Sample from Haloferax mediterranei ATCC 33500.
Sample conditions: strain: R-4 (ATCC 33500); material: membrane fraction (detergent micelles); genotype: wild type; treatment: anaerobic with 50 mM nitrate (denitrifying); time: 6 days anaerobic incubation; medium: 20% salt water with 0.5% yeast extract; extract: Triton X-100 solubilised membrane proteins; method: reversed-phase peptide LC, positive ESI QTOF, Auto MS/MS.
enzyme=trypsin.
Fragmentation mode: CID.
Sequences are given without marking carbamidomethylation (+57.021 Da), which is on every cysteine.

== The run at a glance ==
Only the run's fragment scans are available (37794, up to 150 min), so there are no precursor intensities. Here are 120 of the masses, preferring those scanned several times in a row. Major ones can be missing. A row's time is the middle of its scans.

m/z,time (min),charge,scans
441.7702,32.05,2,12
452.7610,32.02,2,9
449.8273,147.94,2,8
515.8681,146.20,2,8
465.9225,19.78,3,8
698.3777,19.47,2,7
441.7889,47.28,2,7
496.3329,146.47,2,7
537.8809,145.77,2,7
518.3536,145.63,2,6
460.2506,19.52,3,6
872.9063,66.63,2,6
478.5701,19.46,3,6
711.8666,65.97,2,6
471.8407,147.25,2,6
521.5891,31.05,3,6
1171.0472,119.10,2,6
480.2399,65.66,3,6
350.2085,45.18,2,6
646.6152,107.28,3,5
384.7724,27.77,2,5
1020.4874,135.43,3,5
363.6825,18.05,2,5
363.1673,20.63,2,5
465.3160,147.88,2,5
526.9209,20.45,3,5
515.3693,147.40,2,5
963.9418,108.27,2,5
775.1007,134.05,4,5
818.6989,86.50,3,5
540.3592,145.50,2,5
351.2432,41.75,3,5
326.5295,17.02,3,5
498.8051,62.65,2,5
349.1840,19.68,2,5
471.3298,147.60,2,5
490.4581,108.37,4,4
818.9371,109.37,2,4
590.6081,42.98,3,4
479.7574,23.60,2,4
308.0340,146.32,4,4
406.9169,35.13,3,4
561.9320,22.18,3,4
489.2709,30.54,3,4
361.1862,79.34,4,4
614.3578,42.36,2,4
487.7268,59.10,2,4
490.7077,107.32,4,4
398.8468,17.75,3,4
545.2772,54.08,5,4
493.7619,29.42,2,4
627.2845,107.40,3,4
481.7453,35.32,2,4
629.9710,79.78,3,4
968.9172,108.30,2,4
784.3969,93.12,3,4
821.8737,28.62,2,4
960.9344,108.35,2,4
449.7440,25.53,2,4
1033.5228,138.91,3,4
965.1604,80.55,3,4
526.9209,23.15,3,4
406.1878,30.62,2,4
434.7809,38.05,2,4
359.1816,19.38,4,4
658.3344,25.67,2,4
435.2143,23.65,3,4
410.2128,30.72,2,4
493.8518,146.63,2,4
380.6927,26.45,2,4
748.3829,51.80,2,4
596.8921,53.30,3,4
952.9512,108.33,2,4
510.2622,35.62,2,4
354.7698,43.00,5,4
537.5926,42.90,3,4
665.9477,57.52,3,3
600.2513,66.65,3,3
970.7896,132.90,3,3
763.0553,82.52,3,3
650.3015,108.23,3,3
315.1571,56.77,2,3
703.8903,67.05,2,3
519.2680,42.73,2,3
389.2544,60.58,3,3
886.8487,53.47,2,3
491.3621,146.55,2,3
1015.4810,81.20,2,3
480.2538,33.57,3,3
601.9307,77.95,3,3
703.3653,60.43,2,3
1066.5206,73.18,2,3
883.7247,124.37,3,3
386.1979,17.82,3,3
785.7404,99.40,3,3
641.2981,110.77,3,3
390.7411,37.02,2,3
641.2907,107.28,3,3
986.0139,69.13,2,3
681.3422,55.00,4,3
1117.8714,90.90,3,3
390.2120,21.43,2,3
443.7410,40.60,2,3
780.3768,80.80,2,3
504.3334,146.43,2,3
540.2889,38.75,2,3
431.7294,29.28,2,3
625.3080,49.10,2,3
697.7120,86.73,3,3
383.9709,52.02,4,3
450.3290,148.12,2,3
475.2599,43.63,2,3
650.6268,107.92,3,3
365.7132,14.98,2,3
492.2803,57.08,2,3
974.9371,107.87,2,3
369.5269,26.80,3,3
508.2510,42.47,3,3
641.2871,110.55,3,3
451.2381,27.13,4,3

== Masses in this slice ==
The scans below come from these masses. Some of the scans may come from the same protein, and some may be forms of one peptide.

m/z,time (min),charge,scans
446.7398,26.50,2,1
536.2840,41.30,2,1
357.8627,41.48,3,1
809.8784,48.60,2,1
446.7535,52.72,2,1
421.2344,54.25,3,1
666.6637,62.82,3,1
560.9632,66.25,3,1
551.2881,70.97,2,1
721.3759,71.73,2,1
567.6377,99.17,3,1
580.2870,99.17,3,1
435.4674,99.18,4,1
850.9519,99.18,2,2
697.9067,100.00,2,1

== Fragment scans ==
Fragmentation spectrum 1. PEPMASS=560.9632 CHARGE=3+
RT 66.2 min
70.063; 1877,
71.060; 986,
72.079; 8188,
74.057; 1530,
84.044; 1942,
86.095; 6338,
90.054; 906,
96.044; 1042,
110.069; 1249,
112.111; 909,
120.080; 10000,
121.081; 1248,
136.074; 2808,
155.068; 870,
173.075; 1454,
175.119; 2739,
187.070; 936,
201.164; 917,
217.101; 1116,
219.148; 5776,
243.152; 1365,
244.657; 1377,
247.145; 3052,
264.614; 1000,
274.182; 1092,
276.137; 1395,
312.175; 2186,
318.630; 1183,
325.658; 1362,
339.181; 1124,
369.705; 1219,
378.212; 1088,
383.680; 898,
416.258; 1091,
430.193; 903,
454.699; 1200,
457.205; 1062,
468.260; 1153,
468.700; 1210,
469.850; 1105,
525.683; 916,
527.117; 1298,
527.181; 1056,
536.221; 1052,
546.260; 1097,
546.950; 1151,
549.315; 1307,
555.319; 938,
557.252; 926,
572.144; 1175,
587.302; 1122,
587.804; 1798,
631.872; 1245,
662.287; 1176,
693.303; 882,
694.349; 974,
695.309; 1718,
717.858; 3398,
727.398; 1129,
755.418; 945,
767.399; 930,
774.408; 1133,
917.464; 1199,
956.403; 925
Matches:
  FVFNGQAYEVTIHR, probability 90%
Source protein: Uncharacterized protein (HFX_0896, I3R307)
Fragment matches: [(72.079, "imm. V"), (84.044, "imm. E-H2O"), (86.095, "imm. L/I"), (110.069, "imm. H"), (120.080, "imm. F"), (121.081, "imm. F M+1"), (136.074, "imm. Y"), (175.119, "y_1"), (219.148, "a_2"), (247.145, "b_2"), (312.175, "y_2"), (587.302, "y_10++"), (717.858, "y_12++"), (767.399, "y_13++")]

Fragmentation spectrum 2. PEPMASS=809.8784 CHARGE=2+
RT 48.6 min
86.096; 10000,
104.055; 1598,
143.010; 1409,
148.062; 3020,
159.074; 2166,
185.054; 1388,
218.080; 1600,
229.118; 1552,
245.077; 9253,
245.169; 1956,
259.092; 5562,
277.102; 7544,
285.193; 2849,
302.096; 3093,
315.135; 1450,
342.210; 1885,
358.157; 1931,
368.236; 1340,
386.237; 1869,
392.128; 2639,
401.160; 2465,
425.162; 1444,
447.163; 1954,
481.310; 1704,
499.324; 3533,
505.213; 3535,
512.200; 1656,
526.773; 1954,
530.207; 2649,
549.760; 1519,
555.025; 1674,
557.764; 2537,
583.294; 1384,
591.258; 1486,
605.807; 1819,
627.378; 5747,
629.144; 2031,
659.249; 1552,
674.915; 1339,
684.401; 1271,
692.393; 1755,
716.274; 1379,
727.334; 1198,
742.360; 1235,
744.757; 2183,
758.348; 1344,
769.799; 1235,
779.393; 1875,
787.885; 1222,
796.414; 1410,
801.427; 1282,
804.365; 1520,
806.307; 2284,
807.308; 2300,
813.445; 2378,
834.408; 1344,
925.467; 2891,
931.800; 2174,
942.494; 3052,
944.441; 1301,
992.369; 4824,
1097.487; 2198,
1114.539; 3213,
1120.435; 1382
Matches:
  IK(carb)TIQGEEGDLDEE, probability 60%
  (carb)-IKTIQGEEGDLDEE, probability 25%
Source protein: Large ribosomal subunit protein uL29 (rpmC, I3R7Q2)
Fragment matches for the leading candidate: [(86.096, "imm. L/I"), (148.062, "y_1"), (229.118, "internal DL"), (245.077, "internal DE"), (259.092, "y_2-H2O"), (277.102, "y_2"), (285.193, "b_2"), (302.096, "internal EGD"), (368.236, "b_3-H2O"), (386.237, "b_3"), (392.128, "y_3"), (481.310, "b_4-H2O"), (499.324, "b_4"), (505.213, "y_4"), (557.764, "b_10++"), (605.807, "b_11-NH3++"), (627.378, "b_5"), (659.249, "y_6-H2O"), (684.401, "b_6"), (727.334, "b_13-H2O++"), (796.414, "b_7-NH3"), (806.307, "y_7"), (807.308, "y_7 M+1"), (813.445, "b_7"), (925.467, "b_8-NH3"), (942.494, "b_8"), (992.369, "y_9"), (1114.539, "b_10"), (1120.435, "y_10")]

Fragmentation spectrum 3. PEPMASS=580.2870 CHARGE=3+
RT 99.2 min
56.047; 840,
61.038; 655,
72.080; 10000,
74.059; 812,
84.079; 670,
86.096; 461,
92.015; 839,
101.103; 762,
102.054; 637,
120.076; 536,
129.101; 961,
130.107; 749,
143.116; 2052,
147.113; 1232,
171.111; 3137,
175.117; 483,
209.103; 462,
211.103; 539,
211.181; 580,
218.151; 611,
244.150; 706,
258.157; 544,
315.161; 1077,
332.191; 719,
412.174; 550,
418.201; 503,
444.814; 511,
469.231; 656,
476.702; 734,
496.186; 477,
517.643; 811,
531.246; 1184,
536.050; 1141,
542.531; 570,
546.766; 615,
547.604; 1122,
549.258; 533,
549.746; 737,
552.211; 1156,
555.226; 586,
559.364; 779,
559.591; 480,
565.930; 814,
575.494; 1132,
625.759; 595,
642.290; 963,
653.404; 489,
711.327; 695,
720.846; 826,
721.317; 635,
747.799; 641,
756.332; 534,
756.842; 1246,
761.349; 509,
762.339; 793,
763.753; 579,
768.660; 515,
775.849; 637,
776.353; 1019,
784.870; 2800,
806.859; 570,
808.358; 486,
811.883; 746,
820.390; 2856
Matches:
  VAELEELETELLNAK and a calcium ion in place of two protons (+37.947 Da), position not fixed by the fragments, probability 25%
Source protein: Large ribosomal subunit protein uL29 (rpmC, I3R7Q2), if the peptide is right
Fragment matches: [(72.080, "imm. V"), (74.059, "y_1++"), (84.079, "imm. K-NH3"), (86.096, "imm. L/I"), (102.054, "imm. E"), (129.101, "y_1-H2O"), (143.116, "a_2"), (147.113, "y_1"), (171.111, "b_2"), (218.151, "y_2"), (315.161, "y_3-NH3"), (332.191, "y_3"), (776.353, "y_13-NH3++"), (784.870, "y_13++"), (811.883, "y_14-NH3++"), (820.390, "y_14++")]

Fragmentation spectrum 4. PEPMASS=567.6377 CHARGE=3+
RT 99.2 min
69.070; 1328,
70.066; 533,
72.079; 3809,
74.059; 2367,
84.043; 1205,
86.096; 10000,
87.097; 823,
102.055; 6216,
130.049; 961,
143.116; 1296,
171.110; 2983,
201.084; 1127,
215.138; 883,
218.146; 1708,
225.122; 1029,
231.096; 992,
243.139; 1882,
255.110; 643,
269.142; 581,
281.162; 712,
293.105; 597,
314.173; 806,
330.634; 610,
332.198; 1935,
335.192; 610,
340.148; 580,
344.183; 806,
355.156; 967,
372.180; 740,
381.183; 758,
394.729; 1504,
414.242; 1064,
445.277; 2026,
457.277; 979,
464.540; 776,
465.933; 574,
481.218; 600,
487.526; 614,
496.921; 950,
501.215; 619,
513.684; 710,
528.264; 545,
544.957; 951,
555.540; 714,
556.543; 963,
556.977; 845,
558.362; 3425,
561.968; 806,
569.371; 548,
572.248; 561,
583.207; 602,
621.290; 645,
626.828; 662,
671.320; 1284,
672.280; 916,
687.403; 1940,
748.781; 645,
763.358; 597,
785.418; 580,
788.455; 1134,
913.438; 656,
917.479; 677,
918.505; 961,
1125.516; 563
Matches:
  VAELEELETELLNAK, probability 99%
Source protein: Large ribosomal subunit protein uL29 (rpmC, I3R7Q2)
Fragment matches: [(72.079, "imm. V"), (74.059, "y_1++"), (84.043, "imm. E-H2O"), (86.096, "imm. L/I"), (102.055, "imm. E"), (143.116, "a_2"), (171.110, "b_2"), (201.084, "internal AE"), (218.146, "y_2"), (231.096, "internal ET"), (332.198, "y_3"), (344.183, "internal LET"), (394.729, "y_7++"), (445.277, "y_4"), (501.215, "internal ELEE"), (558.362, "y_5"), (561.968, "prec-NH3+++"), (671.320, "b_6"), (687.403, "y_6"), (788.455, "y_7"), (913.438, "b_8"), (917.479, "y_8"), (1125.516, "b_10-H2O")]

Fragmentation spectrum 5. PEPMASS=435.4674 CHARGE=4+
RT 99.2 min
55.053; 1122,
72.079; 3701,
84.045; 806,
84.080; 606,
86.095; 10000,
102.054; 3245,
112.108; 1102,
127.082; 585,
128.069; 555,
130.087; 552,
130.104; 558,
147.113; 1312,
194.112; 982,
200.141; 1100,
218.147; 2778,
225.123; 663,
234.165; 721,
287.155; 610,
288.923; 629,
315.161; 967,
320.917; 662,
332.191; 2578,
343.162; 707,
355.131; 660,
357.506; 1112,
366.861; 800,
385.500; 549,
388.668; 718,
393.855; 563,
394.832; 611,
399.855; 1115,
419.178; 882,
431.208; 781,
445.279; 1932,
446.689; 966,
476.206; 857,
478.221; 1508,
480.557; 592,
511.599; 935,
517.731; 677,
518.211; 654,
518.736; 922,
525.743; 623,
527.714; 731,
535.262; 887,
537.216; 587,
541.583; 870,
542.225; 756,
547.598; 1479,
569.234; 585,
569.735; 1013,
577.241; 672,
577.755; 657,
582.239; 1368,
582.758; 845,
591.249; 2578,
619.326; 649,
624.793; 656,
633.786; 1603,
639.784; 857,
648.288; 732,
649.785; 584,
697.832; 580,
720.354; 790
Matches:
  VAELEELETELLNAK + a calcium ion in place of two protons (+37.947 Da) (site open), probability 40%
Source protein: Large ribosomal subunit protein uL29 (rpmC, I3R7Q2), if the peptide is right
Fragment matches: [(72.079, "imm. V"), (84.045, "imm. E-H2O"), (84.080, "imm. K-NH3"), (86.095, "imm. L/I"), (102.054, "imm. E"), (130.087, "y_1-NH3"), (147.113, "y_1"), (200.141, "y_2-H2O"), (218.147, "y_2"), (315.161, "y_3-NH3"), (332.191, "y_3"), (431.208, "prec-NH3++++"), (445.279, "y_4"), (478.221, "y_8++"), (720.354, "y_12++")]

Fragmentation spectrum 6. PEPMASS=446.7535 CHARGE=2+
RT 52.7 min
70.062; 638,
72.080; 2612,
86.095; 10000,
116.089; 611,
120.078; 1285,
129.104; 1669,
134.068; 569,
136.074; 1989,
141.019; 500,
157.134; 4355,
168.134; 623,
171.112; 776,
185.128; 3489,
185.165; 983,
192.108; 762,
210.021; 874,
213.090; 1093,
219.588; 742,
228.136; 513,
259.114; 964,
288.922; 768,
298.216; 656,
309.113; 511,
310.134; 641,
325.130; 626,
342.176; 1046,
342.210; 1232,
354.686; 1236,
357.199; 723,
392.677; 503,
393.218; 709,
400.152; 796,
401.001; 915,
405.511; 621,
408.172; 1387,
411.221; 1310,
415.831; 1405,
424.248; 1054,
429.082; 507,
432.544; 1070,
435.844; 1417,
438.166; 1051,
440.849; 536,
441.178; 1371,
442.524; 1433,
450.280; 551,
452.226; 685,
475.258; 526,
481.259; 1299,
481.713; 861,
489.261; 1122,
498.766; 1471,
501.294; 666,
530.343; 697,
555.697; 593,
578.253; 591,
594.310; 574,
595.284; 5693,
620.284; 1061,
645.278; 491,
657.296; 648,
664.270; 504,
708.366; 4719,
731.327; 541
Matches:
  ALLGSFER, probability 50%
Source protein: Threonine--tRNA ligase (thrS, I3R9U0), if the peptide is right
Fragment matches: [(86.095, "imm. L/I"), (120.078, "imm. F"), (157.134, "a_2"), (171.112, "internal LG"), (185.128, "b_2"), (298.216, "b_3"), (354.686, "y_6++"), (424.248, "b_5-H2O"), (578.253, "y_5-NH3"), (595.284, "y_5"), (708.366, "y_6")]

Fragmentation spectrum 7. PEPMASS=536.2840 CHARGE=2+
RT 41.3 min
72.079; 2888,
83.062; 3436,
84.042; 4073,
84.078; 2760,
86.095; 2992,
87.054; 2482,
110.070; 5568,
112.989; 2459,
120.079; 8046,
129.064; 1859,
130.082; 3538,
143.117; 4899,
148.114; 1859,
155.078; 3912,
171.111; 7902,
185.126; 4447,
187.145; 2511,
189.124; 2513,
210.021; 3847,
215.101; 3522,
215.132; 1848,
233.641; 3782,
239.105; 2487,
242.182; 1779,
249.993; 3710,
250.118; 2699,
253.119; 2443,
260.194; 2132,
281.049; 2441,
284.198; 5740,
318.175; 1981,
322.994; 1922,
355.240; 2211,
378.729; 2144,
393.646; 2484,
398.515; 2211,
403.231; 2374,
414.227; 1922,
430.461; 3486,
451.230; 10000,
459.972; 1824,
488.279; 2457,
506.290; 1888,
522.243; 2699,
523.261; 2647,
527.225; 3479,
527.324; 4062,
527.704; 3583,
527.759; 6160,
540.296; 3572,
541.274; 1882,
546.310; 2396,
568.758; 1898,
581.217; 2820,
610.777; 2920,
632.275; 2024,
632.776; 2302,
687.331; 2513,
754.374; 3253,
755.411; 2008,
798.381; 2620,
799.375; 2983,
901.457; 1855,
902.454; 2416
Matches:
  AVFDVHEVR, probability 98%
Source protein: Membrane associated metalloprotease (HFX_1944, I3R5Y0)
Fragment matches: [(72.079, "imm. V"), (110.070, "imm. H"), (120.079, "imm. F"), (143.117, "a_2"), (171.111, "b_2"), (318.175, "b_3"), (403.231, "y_3"), (451.230, "y_7++"), (523.261, "y_4-NH3"), (540.296, "y_4"), (754.374, "y_6"), (798.381, "b_7"), (901.457, "y_7")]

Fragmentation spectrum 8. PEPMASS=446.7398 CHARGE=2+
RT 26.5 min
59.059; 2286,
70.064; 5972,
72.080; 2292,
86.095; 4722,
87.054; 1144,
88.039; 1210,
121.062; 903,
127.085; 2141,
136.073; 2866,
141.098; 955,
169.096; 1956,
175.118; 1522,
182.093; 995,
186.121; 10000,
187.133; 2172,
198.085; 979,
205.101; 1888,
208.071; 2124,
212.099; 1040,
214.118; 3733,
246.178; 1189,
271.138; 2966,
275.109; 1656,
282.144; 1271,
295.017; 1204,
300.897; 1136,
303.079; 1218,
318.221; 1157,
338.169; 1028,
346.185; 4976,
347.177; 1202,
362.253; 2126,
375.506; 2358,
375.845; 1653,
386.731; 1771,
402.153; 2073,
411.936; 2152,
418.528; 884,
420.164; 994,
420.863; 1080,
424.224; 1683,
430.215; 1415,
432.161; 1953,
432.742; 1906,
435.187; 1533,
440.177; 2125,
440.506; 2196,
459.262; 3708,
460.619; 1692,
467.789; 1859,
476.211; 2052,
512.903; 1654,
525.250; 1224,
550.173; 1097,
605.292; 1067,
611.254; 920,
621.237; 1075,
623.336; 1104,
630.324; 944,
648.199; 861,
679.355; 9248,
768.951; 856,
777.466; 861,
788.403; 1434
Matches:
  NVGYLGGGR, probability 99%
Source protein: Uncharacterized protein (HFX_0896, I3R307)
Fragment matches: [(72.080, "imm. V"), (86.095, "imm. L/I"), (87.054, "a_1"), (136.073, "imm. Y"), (175.118, "y_1"), (186.121, "a_2"), (214.118, "b_2"), (271.138, "b_3"), (346.185, "y_4"), (459.262, "y_5"), (605.292, "y_6-NH3"), (679.355, "y_7")]

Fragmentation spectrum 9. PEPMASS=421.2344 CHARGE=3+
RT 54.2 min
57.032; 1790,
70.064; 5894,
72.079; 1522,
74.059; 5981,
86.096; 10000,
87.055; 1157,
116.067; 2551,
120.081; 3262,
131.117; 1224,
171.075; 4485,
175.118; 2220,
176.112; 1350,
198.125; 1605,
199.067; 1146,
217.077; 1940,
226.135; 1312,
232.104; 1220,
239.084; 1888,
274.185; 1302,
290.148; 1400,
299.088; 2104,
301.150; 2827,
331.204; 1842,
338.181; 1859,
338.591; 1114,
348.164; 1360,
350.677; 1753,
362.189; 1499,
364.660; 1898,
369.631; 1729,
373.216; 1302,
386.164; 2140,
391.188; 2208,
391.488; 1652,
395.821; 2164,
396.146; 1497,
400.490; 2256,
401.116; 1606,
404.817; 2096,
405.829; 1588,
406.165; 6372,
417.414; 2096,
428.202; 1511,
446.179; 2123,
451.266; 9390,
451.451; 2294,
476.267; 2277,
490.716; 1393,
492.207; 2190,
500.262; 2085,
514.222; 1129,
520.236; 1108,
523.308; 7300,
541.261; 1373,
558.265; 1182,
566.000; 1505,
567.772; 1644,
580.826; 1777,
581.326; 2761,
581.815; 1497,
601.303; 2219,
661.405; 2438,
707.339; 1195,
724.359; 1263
Matches:
  TDIRDPLLYR, probability 99%
Source protein: Type II secretion system protein (virB11, I3R3D8)
Fragment matches: [(70.064, "imm. P"), (74.059, "a_1"), (86.096, "imm. L/I"), (175.118, "y_1"), (199.067, "b_2-H2O"), (226.135, "y_3++"), (301.150, "b_5++"), (331.204, "y_5++"), (338.181, "y_2"), (451.266, "y_3"), (523.308, "y_8++"), (580.826, "y_9++"), (601.303, "b_5"), (661.405, "y_5")]

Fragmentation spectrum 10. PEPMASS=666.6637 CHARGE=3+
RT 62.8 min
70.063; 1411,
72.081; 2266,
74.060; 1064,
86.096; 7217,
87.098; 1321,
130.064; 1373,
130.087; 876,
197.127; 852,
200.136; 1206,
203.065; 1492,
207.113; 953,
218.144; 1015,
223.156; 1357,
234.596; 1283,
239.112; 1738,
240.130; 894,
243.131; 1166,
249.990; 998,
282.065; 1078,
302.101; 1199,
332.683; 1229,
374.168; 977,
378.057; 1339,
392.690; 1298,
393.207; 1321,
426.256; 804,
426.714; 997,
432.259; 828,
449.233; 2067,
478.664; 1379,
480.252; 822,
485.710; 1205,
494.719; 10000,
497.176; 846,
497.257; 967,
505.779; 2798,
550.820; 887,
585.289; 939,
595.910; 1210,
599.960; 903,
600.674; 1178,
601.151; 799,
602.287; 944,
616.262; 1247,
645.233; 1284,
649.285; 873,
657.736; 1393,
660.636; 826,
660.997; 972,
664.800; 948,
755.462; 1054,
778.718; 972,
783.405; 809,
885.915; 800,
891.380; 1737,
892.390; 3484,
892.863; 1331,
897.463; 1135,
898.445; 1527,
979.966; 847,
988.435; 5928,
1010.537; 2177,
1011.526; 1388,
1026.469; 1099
Matches:
  IPRPFGDNLPSSDYTYR, probability 90%
Source protein: Uncharacterized protein (HFX_0896, I3R307)
Fragment matches: [(70.063, "imm. P"), (74.060, "imm. T"), (86.096, "imm. L/I"), (203.065, "internal SD"), (449.233, "b_8++"), (485.710, "y_8-H2O++"), (494.719, "y_8++"), (497.257, "b_9-NH3++"), (505.779, "b_9++"), (602.287, "y_4"), (660.997, "prec-NH3+++"), (783.405, "b_7"), (885.915, "y_15-NH3++"), (891.380, "y_7"), (897.463, "b_8"), (988.435, "y_8"), (1010.537, "b_9")]

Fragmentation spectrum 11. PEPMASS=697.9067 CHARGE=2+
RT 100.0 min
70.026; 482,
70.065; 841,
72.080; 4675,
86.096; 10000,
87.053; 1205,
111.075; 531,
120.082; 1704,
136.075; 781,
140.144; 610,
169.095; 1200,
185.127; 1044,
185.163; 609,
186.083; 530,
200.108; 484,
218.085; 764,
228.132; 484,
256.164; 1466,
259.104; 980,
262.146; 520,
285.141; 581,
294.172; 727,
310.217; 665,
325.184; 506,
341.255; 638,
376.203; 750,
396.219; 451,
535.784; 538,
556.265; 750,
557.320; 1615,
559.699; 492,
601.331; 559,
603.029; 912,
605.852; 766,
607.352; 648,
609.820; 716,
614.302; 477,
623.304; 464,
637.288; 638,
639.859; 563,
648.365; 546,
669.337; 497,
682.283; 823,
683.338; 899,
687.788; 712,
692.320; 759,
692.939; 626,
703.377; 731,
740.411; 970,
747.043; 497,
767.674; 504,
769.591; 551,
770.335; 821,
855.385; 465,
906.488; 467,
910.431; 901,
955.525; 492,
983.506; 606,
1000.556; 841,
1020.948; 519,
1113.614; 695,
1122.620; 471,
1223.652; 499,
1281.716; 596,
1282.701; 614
Matches: none found

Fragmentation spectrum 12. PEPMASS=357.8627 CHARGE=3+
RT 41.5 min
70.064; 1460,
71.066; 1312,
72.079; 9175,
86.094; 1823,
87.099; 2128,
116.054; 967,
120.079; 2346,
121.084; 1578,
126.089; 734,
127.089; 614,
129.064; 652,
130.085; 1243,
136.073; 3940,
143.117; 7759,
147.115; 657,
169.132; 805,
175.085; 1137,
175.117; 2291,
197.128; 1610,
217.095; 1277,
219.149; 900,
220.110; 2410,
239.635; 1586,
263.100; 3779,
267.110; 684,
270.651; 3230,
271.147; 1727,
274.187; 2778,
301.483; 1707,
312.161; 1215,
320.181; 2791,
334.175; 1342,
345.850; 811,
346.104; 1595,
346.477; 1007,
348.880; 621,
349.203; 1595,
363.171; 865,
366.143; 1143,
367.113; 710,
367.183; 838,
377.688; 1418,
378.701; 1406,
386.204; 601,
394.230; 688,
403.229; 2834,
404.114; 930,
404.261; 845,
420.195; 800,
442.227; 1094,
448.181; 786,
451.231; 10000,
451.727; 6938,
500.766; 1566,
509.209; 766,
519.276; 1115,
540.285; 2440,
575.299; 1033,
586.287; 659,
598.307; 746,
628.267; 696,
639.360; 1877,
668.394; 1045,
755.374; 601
The same neutral mass as scan 7, at another charge and at about the same time. The peaks in common include that scan's y_3, y_4 and y_7++.
Matches:
  AVFDVHEVR, probability 90%
Source protein: Membrane associated metalloprotease (HFX_1944, I3R5Y0)
Fragment matches: [(72.079, "imm. V"), (120.079, "imm. F"), (143.117, "a_2"), (175.117, "y_1"), (263.100, "internal FD"), (267.110, "internal HE"), (270.651, "y_4++"), (274.187, "y_2"), (320.181, "y_5++"), (386.204, "y_3-NH3"), (403.229, "y_3"), (442.227, "y_7-H2O++"), (451.231, "y_7++"), (500.766, "y_8++"), (540.285, "y_4"), (639.360, "y_5")]

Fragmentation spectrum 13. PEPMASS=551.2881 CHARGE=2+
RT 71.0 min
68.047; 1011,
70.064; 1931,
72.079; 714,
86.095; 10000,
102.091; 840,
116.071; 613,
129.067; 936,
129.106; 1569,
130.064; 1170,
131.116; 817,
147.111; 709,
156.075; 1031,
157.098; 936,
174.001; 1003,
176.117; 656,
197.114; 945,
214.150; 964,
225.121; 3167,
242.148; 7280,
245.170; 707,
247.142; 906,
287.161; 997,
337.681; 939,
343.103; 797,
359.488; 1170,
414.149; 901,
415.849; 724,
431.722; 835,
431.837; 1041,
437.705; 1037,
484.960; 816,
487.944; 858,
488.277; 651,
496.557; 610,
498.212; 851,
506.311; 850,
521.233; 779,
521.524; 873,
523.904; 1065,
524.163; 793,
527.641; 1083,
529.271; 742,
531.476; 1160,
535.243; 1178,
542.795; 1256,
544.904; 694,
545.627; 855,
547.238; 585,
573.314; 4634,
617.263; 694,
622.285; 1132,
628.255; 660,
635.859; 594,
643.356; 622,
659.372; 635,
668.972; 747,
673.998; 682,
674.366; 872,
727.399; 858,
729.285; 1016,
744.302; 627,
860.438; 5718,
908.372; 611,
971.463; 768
Matches: not identified

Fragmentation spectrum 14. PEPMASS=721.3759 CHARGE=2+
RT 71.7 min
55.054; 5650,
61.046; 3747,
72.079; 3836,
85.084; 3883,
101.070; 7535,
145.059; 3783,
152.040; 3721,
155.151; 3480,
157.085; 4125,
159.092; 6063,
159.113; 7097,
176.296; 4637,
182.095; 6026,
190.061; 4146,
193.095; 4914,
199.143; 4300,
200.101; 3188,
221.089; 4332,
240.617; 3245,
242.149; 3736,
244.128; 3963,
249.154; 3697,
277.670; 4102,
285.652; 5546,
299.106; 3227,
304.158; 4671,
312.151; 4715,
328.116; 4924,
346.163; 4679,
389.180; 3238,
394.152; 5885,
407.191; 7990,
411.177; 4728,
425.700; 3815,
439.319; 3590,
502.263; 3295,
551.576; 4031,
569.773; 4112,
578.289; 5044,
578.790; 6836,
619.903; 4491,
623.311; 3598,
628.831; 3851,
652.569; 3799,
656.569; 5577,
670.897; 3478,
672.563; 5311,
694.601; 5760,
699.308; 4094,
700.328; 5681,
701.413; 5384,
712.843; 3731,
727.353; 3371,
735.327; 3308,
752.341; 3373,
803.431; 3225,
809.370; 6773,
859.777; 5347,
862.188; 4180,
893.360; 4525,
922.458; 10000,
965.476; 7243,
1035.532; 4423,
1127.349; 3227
Matches:
  SVGYIIGEYVGER, probability 99%
Source protein: Carbon starvation protein A (cstA, I3R8S1)
Fragment matches: [(72.079, "imm. V"), (159.113, "a_2"), (244.128, "b_3"), (304.158, "y_2"), (389.180, "b_4-H2O"), (407.191, "b_4"), (502.263, "b_5-H2O"), (623.311, "y_5"), (712.843, "prec-NH3++"), (735.327, "y_6-NH3"), (752.341, "y_6"), (809.370, "y_7"), (922.458, "y_8"), (1035.532, "y_9")]

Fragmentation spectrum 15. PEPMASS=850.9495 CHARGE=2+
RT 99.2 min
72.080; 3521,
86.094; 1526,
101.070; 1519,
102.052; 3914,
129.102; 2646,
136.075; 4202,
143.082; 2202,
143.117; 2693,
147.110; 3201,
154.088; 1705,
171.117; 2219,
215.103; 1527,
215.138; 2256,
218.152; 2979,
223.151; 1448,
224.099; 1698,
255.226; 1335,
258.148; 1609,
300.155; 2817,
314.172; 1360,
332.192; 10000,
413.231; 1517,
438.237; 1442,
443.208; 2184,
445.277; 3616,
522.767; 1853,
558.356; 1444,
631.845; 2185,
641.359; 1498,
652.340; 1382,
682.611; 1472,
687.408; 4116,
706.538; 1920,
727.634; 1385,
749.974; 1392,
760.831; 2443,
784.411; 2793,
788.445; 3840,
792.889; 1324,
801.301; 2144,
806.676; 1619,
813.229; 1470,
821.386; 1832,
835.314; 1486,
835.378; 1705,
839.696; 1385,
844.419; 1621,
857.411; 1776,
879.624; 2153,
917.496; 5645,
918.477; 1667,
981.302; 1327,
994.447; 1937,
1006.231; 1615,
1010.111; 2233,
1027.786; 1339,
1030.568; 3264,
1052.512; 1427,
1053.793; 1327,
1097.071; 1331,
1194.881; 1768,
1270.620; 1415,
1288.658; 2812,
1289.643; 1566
Same neutral mass as scan 4, in a different charge state and at about the same time. Recurring here: that scan's y_2, y_3, y_4, y_5, y_6, y_7 and y_8.
Matches:
  VAELEELETELLNAK, probability 99%
Source protein: Large ribosomal subunit protein uL29 (rpmC, I3R7Q2)
Fragment matches: [(72.080, "imm. V"), (86.094, "imm. L/I"), (129.102, "y_1-H2O"), (143.117, "a_2"), (147.110, "y_1"), (218.152, "y_2"), (300.155, "b_3"), (314.172, "internal AEL"), (332.192, "y_3"), (413.231, "b_4"), (445.277, "y_4"), (558.356, "y_5"), (687.408, "y_6"), (784.411, "b_7"), (788.445, "y_7"), (792.889, "y_14-NH3++"), (917.496, "y_8"), (1030.568, "y_9"), (1288.658, "y_11")]

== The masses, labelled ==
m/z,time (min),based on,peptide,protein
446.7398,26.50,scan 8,NVGYLGGGR,Uncharacterized protein (I3R307)
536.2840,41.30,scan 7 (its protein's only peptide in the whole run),AVFDVHEVR,Membrane associated metalloprotease (I3R5Y0) (rests on one peptide)
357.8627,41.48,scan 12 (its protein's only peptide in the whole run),AVFDVHEVR,Membrane associated metalloprotease (I3R5Y0) (rests on one peptide)
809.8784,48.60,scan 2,IK(carb)TIQGEEGDLDEE (site uncertain),rpmC
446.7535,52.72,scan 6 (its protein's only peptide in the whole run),ALLGSFER (only a guess),"thrS, if the peptide is right (rests on one peptide)"
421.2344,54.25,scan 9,TDIRDPLLYR,virB11
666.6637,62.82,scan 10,IPRPFGDNLPSSDYTYR,Uncharacterized protein (I3R307)
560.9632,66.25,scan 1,FVFNGQAYEVTIHR,Uncharacterized protein (I3R307)
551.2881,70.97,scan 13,no label,-
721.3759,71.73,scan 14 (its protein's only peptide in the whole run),SVGYIIGEYVGER,cstA (rests on one peptide)
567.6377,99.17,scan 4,VAELEELETELLNAK,rpmC
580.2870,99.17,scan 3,VAELEELETELLNAK with a calcium ion in place of two protons (+37.947 Da); the site is not settled (only a guess),"rpmC, if the peptide is right"
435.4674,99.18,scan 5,"VAELEELETELLNAK and a calcium ion in place of two protons (+37.947 Da), position not fixed by the fragments (only a guess)","rpmC, if the peptide is right"
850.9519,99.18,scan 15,VAELEELETELLNAK,rpmC
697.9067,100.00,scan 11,no label,-

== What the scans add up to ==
- Scans 1, 8 and 10: 3 peptides of Uncharacterized protein (HFX_0896, I3R307). These scans cover residues 137-153, 366-374 and 495-508 of its 511 residues.
- Scans 2, 4 and 15: 2 peptides of Large ribosomal subunit protein uL29 (rpmC, I3R7Q2). These scans cover residues 18-32 and 57-70 of its 70 residues. Scans 3 and 5 may belong here too.